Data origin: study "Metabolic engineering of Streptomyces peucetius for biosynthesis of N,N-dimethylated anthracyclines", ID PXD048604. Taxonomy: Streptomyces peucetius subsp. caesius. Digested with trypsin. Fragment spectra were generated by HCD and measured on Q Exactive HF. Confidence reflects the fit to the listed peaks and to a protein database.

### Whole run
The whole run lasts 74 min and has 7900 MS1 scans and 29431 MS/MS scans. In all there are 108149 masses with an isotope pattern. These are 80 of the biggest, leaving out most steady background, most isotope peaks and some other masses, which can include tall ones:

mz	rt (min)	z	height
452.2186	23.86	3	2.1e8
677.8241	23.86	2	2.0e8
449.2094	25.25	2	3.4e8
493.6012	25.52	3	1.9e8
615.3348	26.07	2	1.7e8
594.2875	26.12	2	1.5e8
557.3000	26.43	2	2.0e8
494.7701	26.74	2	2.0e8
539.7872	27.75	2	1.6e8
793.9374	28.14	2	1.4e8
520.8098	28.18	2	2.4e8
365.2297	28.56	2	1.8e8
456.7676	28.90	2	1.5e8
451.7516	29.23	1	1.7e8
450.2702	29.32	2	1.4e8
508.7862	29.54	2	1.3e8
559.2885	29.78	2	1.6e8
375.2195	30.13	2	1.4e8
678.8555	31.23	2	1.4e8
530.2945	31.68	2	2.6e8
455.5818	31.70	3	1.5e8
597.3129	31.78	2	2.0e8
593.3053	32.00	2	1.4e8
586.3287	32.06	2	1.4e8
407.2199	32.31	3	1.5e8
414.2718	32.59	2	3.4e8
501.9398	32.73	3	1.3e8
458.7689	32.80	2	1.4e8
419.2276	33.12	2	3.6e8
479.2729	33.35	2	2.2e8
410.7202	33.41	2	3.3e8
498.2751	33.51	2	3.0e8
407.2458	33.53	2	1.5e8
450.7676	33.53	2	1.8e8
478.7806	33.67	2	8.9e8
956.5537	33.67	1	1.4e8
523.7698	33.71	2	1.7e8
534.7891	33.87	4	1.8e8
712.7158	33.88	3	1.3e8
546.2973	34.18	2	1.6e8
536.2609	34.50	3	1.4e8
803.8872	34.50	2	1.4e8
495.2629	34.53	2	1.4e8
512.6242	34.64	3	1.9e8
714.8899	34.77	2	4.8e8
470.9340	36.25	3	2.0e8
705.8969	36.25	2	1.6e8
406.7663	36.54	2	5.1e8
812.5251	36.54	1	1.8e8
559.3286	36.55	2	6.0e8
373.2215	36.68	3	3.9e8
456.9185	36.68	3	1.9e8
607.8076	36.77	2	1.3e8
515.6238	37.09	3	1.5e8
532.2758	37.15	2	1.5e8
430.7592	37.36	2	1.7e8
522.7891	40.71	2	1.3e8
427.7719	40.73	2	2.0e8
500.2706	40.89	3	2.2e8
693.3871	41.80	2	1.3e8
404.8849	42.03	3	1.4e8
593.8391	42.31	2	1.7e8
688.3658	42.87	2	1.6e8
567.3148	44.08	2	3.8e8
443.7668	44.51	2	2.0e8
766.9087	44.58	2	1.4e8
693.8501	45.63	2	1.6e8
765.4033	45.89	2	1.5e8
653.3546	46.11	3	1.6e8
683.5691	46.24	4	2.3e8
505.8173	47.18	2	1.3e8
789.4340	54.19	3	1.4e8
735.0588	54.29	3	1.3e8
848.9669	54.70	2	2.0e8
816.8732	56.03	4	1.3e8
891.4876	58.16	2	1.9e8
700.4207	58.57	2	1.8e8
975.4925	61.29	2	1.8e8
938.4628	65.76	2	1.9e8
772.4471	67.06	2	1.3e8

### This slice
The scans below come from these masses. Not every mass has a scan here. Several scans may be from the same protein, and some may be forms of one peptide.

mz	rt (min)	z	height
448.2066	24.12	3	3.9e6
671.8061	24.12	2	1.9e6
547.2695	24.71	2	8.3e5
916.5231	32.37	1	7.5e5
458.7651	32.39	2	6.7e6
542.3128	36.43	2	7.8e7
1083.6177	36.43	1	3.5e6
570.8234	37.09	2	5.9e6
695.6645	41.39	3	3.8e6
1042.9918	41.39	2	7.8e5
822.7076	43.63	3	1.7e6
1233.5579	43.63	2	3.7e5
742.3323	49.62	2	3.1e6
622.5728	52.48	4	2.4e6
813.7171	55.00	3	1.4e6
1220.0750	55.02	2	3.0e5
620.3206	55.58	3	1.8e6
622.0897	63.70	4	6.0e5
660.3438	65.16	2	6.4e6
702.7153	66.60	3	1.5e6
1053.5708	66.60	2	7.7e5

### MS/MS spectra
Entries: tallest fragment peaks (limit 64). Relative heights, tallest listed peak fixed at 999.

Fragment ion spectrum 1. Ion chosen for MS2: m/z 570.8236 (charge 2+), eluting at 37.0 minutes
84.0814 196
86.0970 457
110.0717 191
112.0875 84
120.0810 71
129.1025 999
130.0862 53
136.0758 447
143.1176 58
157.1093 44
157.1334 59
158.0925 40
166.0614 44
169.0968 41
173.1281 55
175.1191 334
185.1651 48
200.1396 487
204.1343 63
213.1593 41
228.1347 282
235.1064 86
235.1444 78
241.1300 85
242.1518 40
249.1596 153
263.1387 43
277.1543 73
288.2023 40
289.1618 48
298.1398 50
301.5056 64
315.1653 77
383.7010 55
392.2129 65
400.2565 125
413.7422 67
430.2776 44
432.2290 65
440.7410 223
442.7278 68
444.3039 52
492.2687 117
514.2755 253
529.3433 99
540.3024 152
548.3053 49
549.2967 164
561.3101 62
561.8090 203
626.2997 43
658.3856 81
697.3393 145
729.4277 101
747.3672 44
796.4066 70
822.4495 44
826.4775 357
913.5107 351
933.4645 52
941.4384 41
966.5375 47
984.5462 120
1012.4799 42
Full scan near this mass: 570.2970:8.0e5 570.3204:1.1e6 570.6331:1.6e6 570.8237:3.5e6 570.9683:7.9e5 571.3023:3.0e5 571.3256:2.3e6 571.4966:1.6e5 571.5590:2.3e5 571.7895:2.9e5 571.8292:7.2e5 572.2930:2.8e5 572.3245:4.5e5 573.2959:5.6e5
Interpretation: [+57.0215]-VASPAEVIAAR
Probability correct: 0.80
Annotated peaks: 86.10 imm L/I; 112.09 imm R-NH3; 129.10 a_1; 157.11 y_1-H2O; 158.09 y_1-NH3; 169.10 internal-PA; 175.12 y_1; 185.17 internal-VI-CO; 200.14 a_2; 213.16 internal-VI; 228.13 b_2; 298.14 internal-PAE; 315.17 b_3; 413.74 y_8^2+; 430.28 y_4; 529.34 y_5; 658.39 y_6; 729.43 y_7; 826.48 y_8; 913.51 y_9; 984.55 y_10

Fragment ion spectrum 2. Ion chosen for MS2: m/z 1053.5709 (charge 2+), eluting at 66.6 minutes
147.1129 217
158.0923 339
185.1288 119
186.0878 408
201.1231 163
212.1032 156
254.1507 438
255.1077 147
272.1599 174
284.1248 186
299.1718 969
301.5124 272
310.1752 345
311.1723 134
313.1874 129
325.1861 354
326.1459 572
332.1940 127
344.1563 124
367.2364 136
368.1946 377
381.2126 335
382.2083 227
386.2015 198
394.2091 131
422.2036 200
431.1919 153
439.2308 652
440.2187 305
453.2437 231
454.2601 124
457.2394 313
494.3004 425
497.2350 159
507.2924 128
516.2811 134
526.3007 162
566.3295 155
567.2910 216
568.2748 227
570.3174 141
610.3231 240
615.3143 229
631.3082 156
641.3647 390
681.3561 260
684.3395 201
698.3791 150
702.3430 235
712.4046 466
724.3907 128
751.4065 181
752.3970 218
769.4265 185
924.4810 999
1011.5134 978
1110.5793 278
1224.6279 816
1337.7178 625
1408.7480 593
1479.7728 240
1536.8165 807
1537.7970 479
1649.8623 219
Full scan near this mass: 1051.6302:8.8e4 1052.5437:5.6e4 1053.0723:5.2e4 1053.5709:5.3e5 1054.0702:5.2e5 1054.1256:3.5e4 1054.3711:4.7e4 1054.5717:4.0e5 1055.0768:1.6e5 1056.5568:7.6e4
Interpretation: NALSALGAALNVSPDAFLAYK
Probability correct: 0.99
Protein: DsbA family protein (OGH68_09010, A0ABY6I3Q1)
Annotated peaks: 147.11 y_1; 158.09 a_2; 185.13 internal-AL; 186.09 b_2; 201.12 internal-LS; 254.15 internal-ALS-H2O; 272.16 internal-ALS; 284.12 internal-PDA; 299.17 b_3; 310.18 y_2; 313.19 internal-ALGA; 332.19 internal-AFL; 368.19 b_4-H2O; 381.21 y_3; 386.20 b_4; 431.19 internal-PDAF; 439.23 b_5-H2O; 440.22 b_5-NH3; 457.24 b_5; 494.30 y_4; 570.32 b_6; 610.32 b_7-NH3; 615.31 internal-PDAFLA; 641.36 y_5; 681.36 b_8-NH3; 698.38 b_8; 712.40 y_6; 751.41 b_9-H2O; 752.40 b_9-NH3; 769.43 b_9; 924.48 y_8; 1011.51 y_9; 1110.58 y_10; 1224.63 y_11; 1337.72 y_12; 1408.75 y_13; 1479.77 y_14; 1536.82 y_15; 1649.86 y_16

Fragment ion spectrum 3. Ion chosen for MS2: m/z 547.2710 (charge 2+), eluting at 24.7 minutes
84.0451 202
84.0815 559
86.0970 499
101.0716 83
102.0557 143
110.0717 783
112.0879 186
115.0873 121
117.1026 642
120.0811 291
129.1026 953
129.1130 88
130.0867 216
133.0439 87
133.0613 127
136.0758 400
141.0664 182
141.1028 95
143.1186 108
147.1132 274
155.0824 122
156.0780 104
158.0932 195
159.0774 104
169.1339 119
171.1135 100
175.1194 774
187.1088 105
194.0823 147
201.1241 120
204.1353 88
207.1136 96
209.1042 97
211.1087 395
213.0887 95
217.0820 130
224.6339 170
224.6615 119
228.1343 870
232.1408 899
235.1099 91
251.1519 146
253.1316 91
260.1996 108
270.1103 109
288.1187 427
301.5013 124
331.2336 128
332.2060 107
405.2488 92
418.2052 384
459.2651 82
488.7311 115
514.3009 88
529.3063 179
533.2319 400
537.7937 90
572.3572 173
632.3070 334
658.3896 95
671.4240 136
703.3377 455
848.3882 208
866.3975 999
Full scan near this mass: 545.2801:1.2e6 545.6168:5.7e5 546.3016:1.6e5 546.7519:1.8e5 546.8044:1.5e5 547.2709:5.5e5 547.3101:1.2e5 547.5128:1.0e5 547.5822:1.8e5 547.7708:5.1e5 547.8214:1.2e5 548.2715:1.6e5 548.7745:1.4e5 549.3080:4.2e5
Interpretation: VQYAVDADGR
Probability correct: 0.99
Annotated peaks: 84.05 imm Q-NH3; 101.07 imm Q; 112.09 imm R-NH3; 129.11 imm R; 136.08 imm Y; 143.12 internal-AV-CO; 158.09 y_1-NH3; 171.11 internal-AV; 175.12 y_1; 207.11 internal-YA-CO; 211.11 b_2-NH3; 228.13 b_2; 232.14 y_2; 235.11 internal-YA; 418.21 y_4; 488.73 y_9-H2O^2+; 533.23 y_5; 632.31 y_6; 703.34 y_7; 848.39 y_8-H2O; 866.40 y_8

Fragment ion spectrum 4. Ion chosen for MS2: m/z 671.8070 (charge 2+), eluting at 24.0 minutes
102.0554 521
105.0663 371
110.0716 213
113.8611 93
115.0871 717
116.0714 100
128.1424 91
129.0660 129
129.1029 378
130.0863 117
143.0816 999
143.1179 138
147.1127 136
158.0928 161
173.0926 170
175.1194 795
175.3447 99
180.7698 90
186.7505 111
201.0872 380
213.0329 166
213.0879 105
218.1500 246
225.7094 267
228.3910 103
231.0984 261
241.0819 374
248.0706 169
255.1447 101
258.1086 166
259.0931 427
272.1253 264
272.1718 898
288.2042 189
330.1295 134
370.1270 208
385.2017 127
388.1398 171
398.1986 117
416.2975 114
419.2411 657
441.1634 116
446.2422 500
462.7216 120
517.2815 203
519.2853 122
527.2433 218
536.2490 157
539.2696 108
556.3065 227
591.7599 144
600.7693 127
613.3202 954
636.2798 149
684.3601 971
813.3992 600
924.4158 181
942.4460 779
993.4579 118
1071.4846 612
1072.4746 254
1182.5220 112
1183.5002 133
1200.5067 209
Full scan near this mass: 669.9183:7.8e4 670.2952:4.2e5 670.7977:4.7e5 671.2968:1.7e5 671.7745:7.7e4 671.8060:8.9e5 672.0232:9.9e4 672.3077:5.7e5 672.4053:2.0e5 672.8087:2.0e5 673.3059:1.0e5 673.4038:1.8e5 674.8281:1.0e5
Interpretation: AAEEEEAGHFPR
Probability correct: 0.99
Annotated peaks: 102.06 imm E; 110.07 imm H; 115.09 a_2; 129.07 internal-AG; 143.08 b_2; 158.09 y_1-NH3; 173.09 internal-AE-CO; 175.12 y_1; 201.09 internal-AE; 231.10 internal-EE-CO; 241.08 internal-EE-H2O; 255.14 y_2-NH3; 258.11 internal-EAG; 259.09 internal-EE; 272.13 b_3; 272.17 y_2; 330.13 internal-AEE; 398.20 y_7-H2O^2+; 419.24 y_3; 462.72 y_8-H2O^2+; 527.24 y_9-H2O^2+; 536.25 y_9^2+; 539.27 y_4-NH3; 556.31 y_4; 591.76 y_10-H2O^2+; 600.77 y_10^2+; 613.32 y_5; 636.28 y_11^2+; 684.36 y_6; 813.40 y_7; 942.45 y_8; 1071.48 y_9; 1182.52 y_10-H2O; 1183.50 y_10-NH3

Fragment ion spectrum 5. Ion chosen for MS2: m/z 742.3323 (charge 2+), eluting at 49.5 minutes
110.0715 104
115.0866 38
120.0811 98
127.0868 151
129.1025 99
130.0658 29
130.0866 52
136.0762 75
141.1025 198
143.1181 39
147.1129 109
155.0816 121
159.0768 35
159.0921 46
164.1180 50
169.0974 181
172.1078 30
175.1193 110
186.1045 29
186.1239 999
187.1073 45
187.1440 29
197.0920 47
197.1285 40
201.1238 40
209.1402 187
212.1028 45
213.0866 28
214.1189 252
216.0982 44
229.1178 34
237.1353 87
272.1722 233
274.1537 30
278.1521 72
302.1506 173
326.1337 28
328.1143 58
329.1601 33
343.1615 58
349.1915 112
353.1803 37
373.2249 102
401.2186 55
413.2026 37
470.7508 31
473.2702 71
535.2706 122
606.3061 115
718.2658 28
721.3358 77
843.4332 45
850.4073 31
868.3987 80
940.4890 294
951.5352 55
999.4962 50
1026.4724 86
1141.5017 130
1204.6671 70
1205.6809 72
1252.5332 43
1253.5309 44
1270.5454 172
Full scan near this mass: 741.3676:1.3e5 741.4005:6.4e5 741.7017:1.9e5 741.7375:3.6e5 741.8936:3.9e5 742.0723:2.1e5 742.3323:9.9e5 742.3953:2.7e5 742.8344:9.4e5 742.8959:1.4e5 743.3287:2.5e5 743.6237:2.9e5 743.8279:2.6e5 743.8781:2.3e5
Interpretation: NVEDGTFDAWAMK
Probability correct: 0.99
Protein: DsbA family protein (OGH68_09010, A0ABY6I3Q1)
Annotated peaks: 120.08 imm F; 129.10 y_1-H2O; 130.09 y_1-NH3; 147.11 y_1; 159.08 internal-GT; 159.09 imm W; 186.12 a_2; 197.09 b_2-NH3; 201.12 internal-VE-CO; 214.12 b_2; 229.12 internal-VE; 278.15 y_2; 326.13 b_3-NH3; 329.16 internal-AWA; 343.16 b_3; 349.19 y_3; 535.27 y_4; 606.31 y_5; 721.34 y_6; 868.40 y_7; 1026.47 y_9; 1141.50 y_10; 1252.53 y_11-H2O; 1253.53 y_11-H2O isotope; 1270.55 y_11

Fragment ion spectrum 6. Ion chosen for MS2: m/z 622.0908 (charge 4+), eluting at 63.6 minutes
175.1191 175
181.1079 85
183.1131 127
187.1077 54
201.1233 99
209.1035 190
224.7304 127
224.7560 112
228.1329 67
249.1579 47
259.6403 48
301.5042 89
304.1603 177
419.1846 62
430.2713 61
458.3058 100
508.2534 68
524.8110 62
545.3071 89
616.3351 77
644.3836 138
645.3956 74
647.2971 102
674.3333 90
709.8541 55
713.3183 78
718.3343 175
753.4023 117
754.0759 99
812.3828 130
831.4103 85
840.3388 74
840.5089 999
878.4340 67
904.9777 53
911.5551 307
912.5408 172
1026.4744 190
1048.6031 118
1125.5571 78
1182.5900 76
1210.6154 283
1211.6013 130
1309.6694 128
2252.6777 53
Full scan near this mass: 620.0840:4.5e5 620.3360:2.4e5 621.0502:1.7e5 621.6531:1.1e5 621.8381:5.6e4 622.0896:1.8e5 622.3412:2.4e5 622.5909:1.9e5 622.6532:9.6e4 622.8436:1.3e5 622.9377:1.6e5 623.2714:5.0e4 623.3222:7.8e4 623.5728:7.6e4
Interpretation: GAVSARPGEDVVDLAHAPVWGLLR
Probability correct: 0.90
Annotated peaks: 175.12 y_1; 228.13 b_3; 458.31 y_4; 524.81 y_9^2+; 616.34 y_17^3+; 644.38 y_5; 753.40 y_21^3+; 840.51 y_7; 911.56 y_8; 1048.60 y_9

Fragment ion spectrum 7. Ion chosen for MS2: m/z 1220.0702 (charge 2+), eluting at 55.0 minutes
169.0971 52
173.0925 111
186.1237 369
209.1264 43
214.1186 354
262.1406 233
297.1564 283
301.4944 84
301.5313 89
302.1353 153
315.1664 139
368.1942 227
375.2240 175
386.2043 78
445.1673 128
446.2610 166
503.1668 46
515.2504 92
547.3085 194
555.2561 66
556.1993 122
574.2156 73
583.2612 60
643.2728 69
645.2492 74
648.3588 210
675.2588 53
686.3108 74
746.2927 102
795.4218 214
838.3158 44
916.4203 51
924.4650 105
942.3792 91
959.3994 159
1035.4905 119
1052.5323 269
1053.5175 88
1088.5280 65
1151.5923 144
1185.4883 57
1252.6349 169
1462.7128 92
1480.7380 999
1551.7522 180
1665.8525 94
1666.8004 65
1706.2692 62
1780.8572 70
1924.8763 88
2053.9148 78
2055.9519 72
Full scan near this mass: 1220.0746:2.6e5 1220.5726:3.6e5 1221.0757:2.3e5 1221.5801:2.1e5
Interpretation: NVTAEGSENAPMTVQEFTTAVDK
Probability correct: 0.90
Protein: DsbA family protein (OGH68_09010, A0ABY6I3Q1)
Annotated peaks: 186.12 a_2; 214.12 b_2; 262.14 y_2; 297.16 b_3-H2O; 302.14 internal-TAE; 315.17 b_3; 368.19 b_4-H2O; 386.20 b_4; 515.25 b_5; 1780.86 y_16; 1924.88 y_18; 2053.91 y_19

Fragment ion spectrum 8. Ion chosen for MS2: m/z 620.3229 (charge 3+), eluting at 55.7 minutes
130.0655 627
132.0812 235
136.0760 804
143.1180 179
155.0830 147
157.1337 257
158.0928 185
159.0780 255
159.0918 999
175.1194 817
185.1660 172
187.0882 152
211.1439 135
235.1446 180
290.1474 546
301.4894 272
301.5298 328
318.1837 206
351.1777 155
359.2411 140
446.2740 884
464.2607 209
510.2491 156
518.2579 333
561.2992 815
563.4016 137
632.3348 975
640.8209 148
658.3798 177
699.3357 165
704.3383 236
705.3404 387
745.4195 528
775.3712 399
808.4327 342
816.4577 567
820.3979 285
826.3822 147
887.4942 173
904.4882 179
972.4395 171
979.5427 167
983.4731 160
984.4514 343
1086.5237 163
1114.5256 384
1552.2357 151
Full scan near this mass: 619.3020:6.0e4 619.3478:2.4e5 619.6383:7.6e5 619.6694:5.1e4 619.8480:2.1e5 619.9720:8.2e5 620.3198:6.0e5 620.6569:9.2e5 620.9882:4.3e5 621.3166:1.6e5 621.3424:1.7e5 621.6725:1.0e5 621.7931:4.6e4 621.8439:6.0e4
Interpretation: not identified
A peptide near this m/z would explain some peaks: NVHIGPSDYVAWLDDR, charge 3, m/z 619.64; its peaks: 175.12 y_1; 290.15 y_2; 351.18 b_3; 464.26 b_4; 518.26 y_4; 704.34 y_5; 775.37 y_6; 820.40 b_8

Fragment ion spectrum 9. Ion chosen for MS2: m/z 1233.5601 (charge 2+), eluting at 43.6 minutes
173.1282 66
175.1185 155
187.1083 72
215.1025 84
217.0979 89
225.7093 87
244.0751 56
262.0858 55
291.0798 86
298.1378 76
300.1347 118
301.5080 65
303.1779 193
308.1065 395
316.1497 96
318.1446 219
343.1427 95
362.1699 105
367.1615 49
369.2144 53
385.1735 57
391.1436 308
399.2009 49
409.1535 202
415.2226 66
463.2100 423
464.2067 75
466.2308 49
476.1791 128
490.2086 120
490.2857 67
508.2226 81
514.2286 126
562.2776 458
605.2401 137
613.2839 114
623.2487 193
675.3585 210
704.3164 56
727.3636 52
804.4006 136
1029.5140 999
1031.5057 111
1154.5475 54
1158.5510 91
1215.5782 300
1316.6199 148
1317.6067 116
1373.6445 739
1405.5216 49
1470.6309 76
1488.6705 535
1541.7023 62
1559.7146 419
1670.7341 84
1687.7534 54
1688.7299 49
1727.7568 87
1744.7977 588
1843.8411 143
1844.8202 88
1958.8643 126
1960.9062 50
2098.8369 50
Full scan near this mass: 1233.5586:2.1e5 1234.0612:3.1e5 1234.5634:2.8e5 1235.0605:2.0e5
Interpretation: FC[+57.0215]TVDVGQAN[+0.9840]GTGEPQEIVC[+57.0215]GAR
Probability correct: 0.99
Annotated peaks: 175.12 y_1; 187.11 internal-VD-CO; 215.10 internal-VD; 244.08 internal-C[+57.0215]T-H2O; 262.09 internal-C[+57.0215]T; 298.14 internal-TVD-H2O; 303.18 y_3; 308.11 b_2; 316.15 internal-TVD; 385.17 internal-TGEP; 391.14 b_3-H2O; 409.15 b_3; 463.21 y_4; 476.18 internal-C[+57.0215]TVD; 490.21 b_4-H2O; 508.22 b_4; 562.28 y_5; 605.24 b_5-H2O; 623.25 b_5; 675.36 y_6; 704.32 b_6-H2O; 804.40 y_7; 1029.51 y_9; 1158.55 y_10; 1215.58 y_11; 1316.62 y_12; 1373.64 y_13; 1488.67 y_14; 1541.70 y_15-H2O; 1559.71 y_15; 1670.73 y_16-NH3; 1687.75 y_16; 1727.76 y_17-NH3; 1744.80 y_17; 1843.84 y_18; 1958.86 y_19

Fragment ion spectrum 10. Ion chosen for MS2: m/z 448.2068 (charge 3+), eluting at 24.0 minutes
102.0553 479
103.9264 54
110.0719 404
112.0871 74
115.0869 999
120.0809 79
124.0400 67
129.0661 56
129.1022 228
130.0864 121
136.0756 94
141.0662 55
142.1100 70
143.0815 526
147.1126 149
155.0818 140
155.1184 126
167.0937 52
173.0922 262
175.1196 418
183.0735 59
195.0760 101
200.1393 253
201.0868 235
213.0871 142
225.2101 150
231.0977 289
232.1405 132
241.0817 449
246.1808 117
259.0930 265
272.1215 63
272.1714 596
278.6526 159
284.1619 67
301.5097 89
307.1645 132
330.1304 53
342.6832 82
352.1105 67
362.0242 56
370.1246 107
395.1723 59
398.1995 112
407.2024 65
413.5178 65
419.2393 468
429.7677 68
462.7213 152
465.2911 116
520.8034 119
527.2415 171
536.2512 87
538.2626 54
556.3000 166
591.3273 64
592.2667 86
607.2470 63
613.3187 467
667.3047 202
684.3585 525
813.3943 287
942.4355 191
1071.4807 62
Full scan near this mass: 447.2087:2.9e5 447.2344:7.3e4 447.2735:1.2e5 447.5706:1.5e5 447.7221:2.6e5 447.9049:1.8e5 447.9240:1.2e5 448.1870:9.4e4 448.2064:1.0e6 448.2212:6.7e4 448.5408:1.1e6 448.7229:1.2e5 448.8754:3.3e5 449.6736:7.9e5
The same neutral mass as scan 4, in a different charge state and at about the same time. The peaks in common include that scan's y_3, y_4, y_5, y_6, y_7, y_8, y_9 and y_9^2+.
Interpretation: AAEEEEAGHFPR
Probability correct: 0.99
Annotated peaks: 102.06 imm E; 110.07 imm H; 112.09 imm R-NH3; 115.09 a_2; 120.08 imm F; 129.07 internal-AG; 143.08 b_2; 173.09 internal-AE-CO; 175.12 y_1; 201.09 internal-AE; 231.10 internal-EE-CO; 241.08 internal-EE-H2O; 259.09 internal-EE; 272.12 b_3; 272.17 y_2; 278.65 y_4^2+; 307.16 y_5^2+; 330.13 internal-AEE; 342.68 y_6^2+; 398.20 y_7-H2O^2+; 407.20 y_7^2+; 419.24 y_3; 462.72 y_8-H2O^2+; 527.24 y_9-H2O^2+; 536.25 y_9^2+; 556.30 y_4; 613.32 y_5; 684.36 y_6; 813.39 y_7; 942.44 y_8; 1071.48 y_9

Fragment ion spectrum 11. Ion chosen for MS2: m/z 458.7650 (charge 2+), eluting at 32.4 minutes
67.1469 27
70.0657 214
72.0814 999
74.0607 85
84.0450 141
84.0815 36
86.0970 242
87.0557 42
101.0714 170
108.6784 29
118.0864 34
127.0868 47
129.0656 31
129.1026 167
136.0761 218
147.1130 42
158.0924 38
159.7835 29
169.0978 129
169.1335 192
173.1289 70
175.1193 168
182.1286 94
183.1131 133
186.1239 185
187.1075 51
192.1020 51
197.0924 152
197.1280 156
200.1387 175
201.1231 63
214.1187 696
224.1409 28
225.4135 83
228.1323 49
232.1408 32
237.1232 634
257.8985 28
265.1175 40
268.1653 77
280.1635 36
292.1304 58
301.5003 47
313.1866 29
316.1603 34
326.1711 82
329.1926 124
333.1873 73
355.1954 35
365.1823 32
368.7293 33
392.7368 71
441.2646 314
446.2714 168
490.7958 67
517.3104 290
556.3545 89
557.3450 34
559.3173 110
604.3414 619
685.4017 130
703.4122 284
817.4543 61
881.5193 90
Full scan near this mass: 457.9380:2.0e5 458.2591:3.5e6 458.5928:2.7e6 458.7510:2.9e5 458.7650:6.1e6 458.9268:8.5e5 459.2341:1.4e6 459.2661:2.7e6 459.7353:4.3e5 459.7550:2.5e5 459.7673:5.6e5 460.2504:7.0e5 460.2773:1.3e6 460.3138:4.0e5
Interpretation: VNVSALTGR
Probability correct: 0.99
Annotated peaks: 72.08 imm V; 74.06 imm T; 86.10 imm L/I; 87.06 imm N; 158.09 y_1-NH3; 169.10 internal-VS-H2O; 175.12 y_1; 186.12 a_2; 187.11 internal-VS; 197.09 b_2-NH3; 214.12 b_2; 232.14 y_2; 313.19 b_3; 316.16 y_3-NH3; 333.19 y_3; 446.27 y_4; 517.31 y_5; 604.34 y_6; 685.40 y_7-H2O; 703.41 y_7; 817.45 y_8

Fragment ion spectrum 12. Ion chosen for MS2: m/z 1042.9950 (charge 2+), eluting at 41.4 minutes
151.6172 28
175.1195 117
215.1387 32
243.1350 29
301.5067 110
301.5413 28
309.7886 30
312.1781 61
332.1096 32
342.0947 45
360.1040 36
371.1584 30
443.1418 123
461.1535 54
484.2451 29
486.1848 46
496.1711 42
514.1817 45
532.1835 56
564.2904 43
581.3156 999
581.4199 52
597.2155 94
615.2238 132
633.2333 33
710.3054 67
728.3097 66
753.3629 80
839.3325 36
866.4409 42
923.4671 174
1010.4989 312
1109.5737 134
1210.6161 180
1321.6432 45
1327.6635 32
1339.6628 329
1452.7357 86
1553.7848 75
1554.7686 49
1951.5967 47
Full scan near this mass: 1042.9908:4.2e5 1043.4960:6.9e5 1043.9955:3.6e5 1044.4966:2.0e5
Interpretation: EDDTATIETVSGLGDPATHR
Probability correct: 0.99
Annotated peaks: 175.12 y_1; 215.14 internal-TI; 243.14 internal-IE; 312.18 y_2; 332.11 a_3; 342.09 b_3-H2O; 360.10 b_3; 443.14 b_4-H2O; 461.15 b_4; 514.18 b_5-H2O; 532.18 b_5; 564.29 y_5-NH3; 581.32 y_5; 615.22 b_6-H2O; 633.23 b_6; 728.31 b_7-H2O; 753.36 y_7; 866.44 y_8; 923.47 y_9; 1010.50 y_10; 1109.57 y_11; 1210.62 y_12; 1321.64 y_13-H2O; 1339.66 y_13; 1452.74 y_14; 1553.78 y_15

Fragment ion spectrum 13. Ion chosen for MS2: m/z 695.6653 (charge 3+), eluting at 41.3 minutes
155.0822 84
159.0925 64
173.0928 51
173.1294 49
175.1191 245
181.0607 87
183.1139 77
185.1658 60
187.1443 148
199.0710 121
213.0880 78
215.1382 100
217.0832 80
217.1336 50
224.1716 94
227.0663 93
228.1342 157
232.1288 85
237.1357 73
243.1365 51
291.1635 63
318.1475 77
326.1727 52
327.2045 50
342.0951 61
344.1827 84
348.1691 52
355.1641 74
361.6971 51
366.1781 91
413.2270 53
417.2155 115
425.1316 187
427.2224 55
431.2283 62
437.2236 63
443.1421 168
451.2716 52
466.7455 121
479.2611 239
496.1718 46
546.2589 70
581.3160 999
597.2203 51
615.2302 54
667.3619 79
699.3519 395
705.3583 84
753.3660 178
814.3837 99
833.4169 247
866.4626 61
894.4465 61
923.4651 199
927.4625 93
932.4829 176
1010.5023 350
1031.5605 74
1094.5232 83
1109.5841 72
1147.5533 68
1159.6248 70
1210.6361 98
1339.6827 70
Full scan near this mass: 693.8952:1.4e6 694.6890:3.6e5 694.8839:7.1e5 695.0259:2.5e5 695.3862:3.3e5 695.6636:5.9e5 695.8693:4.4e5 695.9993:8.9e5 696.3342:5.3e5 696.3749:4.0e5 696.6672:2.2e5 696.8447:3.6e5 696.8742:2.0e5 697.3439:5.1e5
Same neutral mass as scan 12, at another charge and at about the same time. Recurring here: scan 12's y_1, y_5, y_7, y_9, y_10, y_11, y_12 and y_13.
Interpretation: EDDTATIETVSGLGDPATHR
Probability correct: 0.99
Annotated peaks: 175.12 y_1; 217.08 a_2; 227.07 b_2-H2O; 228.13 internal-GLG; 291.16 y_5^2+; 326.17 internal-TIE-H2O; 342.10 b_3-H2O; 344.18 internal-TIE; 413.23 y_3; 443.14 b_4-H2O; 581.32 y_5; 615.23 b_6-H2O; 753.37 y_7; 866.46 y_8; 923.47 y_9; 1010.50 y_10; 1109.58 y_11; 1210.64 y_12; 1339.68 y_13

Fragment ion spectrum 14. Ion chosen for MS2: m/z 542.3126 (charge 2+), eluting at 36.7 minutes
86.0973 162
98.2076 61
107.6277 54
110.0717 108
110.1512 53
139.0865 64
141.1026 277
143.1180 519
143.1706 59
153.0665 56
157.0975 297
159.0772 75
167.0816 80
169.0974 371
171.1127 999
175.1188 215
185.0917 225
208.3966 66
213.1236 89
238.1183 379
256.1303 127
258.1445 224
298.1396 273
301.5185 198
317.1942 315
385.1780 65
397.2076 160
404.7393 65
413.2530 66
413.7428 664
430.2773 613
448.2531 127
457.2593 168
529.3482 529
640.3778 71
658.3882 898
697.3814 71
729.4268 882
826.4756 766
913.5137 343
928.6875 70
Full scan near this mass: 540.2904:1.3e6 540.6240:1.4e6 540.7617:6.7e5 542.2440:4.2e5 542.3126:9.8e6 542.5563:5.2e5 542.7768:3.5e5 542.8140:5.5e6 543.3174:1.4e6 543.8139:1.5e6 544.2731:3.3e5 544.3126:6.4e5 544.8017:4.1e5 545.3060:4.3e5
Interpretation: VASPAEVIAAR
Probability correct: 0.99
Annotated peaks: 86.10 imm L/I; 141.10 internal-PA-CO; 143.12 a_2; 157.10 internal-SP-CO; 159.08 internal-AS; 167.08 internal-SP-H2O; 169.10 internal-PA; 171.11 b_2; 175.12 y_1; 185.09 internal-SP; 238.12 internal-ASP-H2O; 256.13 internal-ASP; 258.14 b_3; 298.14 internal-PAE; 317.19 y_3; 397.21 internal-PAEV; 404.74 y_8-H2O^2+; 413.25 y_4-NH3; 413.74 y_8^2+; 430.28 y_4; 448.25 y_9-H2O^2+; 457.26 y_9^2+; 529.35 y_5; 640.38 y_6-H2O; 658.39 y_6; 729.43 y_7; 826.48 y_8; 913.51 y_9

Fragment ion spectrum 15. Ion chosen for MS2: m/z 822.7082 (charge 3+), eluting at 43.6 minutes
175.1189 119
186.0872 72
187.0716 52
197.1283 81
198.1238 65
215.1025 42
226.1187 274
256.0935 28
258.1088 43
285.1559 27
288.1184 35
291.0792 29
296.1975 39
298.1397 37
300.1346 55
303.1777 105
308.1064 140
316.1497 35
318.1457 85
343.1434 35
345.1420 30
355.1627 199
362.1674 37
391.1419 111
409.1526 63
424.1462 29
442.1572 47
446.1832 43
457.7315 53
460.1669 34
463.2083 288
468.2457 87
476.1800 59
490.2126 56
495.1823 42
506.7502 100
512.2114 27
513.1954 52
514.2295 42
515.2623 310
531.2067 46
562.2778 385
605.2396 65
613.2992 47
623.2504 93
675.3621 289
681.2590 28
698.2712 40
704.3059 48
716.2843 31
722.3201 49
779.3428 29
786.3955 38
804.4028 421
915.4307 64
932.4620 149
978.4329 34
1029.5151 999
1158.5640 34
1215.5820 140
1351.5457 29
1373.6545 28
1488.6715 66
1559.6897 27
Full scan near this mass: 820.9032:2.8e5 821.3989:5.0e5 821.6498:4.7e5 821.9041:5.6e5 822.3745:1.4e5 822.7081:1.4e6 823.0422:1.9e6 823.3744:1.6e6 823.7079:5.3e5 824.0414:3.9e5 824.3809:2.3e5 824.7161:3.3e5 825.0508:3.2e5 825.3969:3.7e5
The same neutral mass as scan 9, at another charge and at about the same time. The peaks in common include that scan's y_5, y_6, y_7, y_9, y_10, y_11, y_13 and y_14.
Interpretation: FC[+57.0215]TVDVGQAN[+0.9840]GTGEPQEIVC[+57.0215]GAR
Probability correct: 0.90
Annotated peaks: 175.12 y_1; 186.09 internal-GQ; 187.07 internal-AN[+0.9840]; 198.12 internal-PQ-CO; 215.10 internal-VD; 226.12 internal-PQ; 258.11 internal-QE; 285.16 internal-VGQ; 288.12 internal-TGE; 298.14 internal-TVD-H2O; 303.18 y_3; 308.11 b_2; 316.15 internal-TVD; 345.14 internal-AN[+0.9840]GT; 355.16 internal-EPQ; 391.14 b_3-H2O; 409.15 b_3; 446.18 y_4-NH3; 457.73 y_8-H2O^2+; 463.21 y_4; 468.25 internal-PQEI; 476.18 internal-C[+57.0215]TVD; 490.21 b_4-H2O; 506.75 y_9-NH3^2+; 515.26 y_9^2+; 562.28 y_5; 605.24 b_5-H2O; 623.25 b_5; 675.36 y_6; 704.31 b_6-H2O; 722.32 b_6; 779.34 b_7; 786.40 y_7-H2O; 804.40 y_7; 915.43 y_8-NH3; 932.46 y_8; 978.43 b_9; 1029.52 y_9; 1158.56 y_10; 1215.58 y_11; 1373.65 y_13; 1488.67 y_14

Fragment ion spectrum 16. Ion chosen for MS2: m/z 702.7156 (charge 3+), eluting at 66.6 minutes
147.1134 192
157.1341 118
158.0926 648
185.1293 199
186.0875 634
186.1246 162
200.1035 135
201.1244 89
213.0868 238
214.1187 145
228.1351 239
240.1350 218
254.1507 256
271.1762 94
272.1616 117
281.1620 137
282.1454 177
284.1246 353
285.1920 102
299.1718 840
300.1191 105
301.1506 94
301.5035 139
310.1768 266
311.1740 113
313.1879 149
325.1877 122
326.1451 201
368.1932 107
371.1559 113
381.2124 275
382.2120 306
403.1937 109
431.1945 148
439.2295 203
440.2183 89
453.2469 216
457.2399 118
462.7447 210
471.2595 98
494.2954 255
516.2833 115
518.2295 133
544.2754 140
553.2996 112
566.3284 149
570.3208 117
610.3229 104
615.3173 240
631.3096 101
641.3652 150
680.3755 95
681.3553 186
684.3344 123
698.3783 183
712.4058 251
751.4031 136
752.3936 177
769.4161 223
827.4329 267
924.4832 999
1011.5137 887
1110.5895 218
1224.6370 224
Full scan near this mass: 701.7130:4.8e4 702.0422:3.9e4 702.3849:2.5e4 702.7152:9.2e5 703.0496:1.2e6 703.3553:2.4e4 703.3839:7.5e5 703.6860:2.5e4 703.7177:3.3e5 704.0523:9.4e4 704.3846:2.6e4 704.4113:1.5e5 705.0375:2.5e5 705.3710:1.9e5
The same neutral mass as scan 2, at another charge and at about the same time. Shared peaks include scan 2's y_3, y_4, y_5, y_6, y_8, y_9, y_10 and y_11.
Interpretation: NALSALGAALNVSPDAFLAYK
Probability correct: 0.99
Protein: DsbA family protein (OGH68_09010, A0ABY6I3Q1)
Annotated peaks: 147.11 y_1; 157.13 internal-AL-CO; 158.09 a_2; 185.13 internal-AL; 186.09 b_2; 186.12 internal-NV-CO; 200.10 internal-GAA; 201.12 internal-LS; 213.09 internal-PD; 214.12 internal-NV; 228.14 internal-LN; 254.15 internal-ALS-H2O; 271.18 a_3; 272.16 internal-ALS; 281.16 b_3-H2O; 282.15 b_3-NH3; 284.12 internal-PDA; 299.17 b_3; 300.12 internal-SPD; 301.15 internal-NVS; 310.18 y_2; 313.19 internal-ALGA; 368.19 b_4-H2O; 371.16 internal-SPDA; 381.21 y_3; 431.19 internal-PDAF; 439.23 b_5-H2O; 440.22 b_5-NH3; 457.24 b_5; 462.74 y_8^2+; 494.30 y_4; 544.28 internal-PDAFL; 553.30 b_6-NH3; 570.32 b_6; 610.32 b_7-NH3; 615.32 internal-PDAFLA; 641.37 y_5; 680.38 b_8-H2O; 681.36 b_8-NH3; 698.38 b_8; 712.41 y_6; 751.40 b_9-H2O; 752.39 b_9-NH3; 769.42 b_9; 827.43 y_7; 924.48 y_8; 1011.51 y_9; 1110.59 y_10; 1224.64 y_11

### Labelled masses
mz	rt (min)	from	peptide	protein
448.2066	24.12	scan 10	AAEEEEAGHFPR	-
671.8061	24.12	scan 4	AAEEEEAGHFPR	-
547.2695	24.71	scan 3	VQYAVDADGR	-
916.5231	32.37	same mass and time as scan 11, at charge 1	VNVSALTGR	-
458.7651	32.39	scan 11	VNVSALTGR	-
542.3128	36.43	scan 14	VASPAEVIAAR	-
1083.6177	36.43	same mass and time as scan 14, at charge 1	VASPAEVIAAR	-
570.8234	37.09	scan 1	[+57.0215]-VASPAEVIAAR (uncertain)	-
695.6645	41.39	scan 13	EDDTATIETVSGLGDPATHR	-
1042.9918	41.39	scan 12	EDDTATIETVSGLGDPATHR	-
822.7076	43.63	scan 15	FC[+57.0215]TVDVGQAN[+0.9840]GTGEPQEIVC[+57.0215]GAR	-
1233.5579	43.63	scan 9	FC[+57.0215]TVDVGQAN[+0.9840]GTGEPQEIVC[+57.0215]GAR	-
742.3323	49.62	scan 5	NVEDGTFDAWAMK	DsbA family protein (A0ABY6I3Q1)
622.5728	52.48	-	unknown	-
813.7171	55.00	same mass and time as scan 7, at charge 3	NVTAEGSENAPMTVQEFTTAVDK	DsbA family protein (A0ABY6I3Q1)
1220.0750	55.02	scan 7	NVTAEGSENAPMTVQEFTTAVDK	DsbA family protein (A0ABY6I3Q1)
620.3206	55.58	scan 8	unknown	-
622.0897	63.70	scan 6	GAVSARPGEDVVDLAHAPVWGLLR	-
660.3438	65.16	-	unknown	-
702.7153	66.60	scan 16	NALSALGAALNVSPDAFLAYK	DsbA family protein (A0ABY6I3Q1)
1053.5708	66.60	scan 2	NALSALGAALNVSPDAFLAYK	DsbA family protein (A0ABY6I3Q1)

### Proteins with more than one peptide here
- Scans 2, 5, 7 and 16: 3 peptides of DsbA family protein (OGH68_09010, A0ABY6I3Q1). These scans cover residues 149-169, 211-223 and 245-267 of its 271 residues.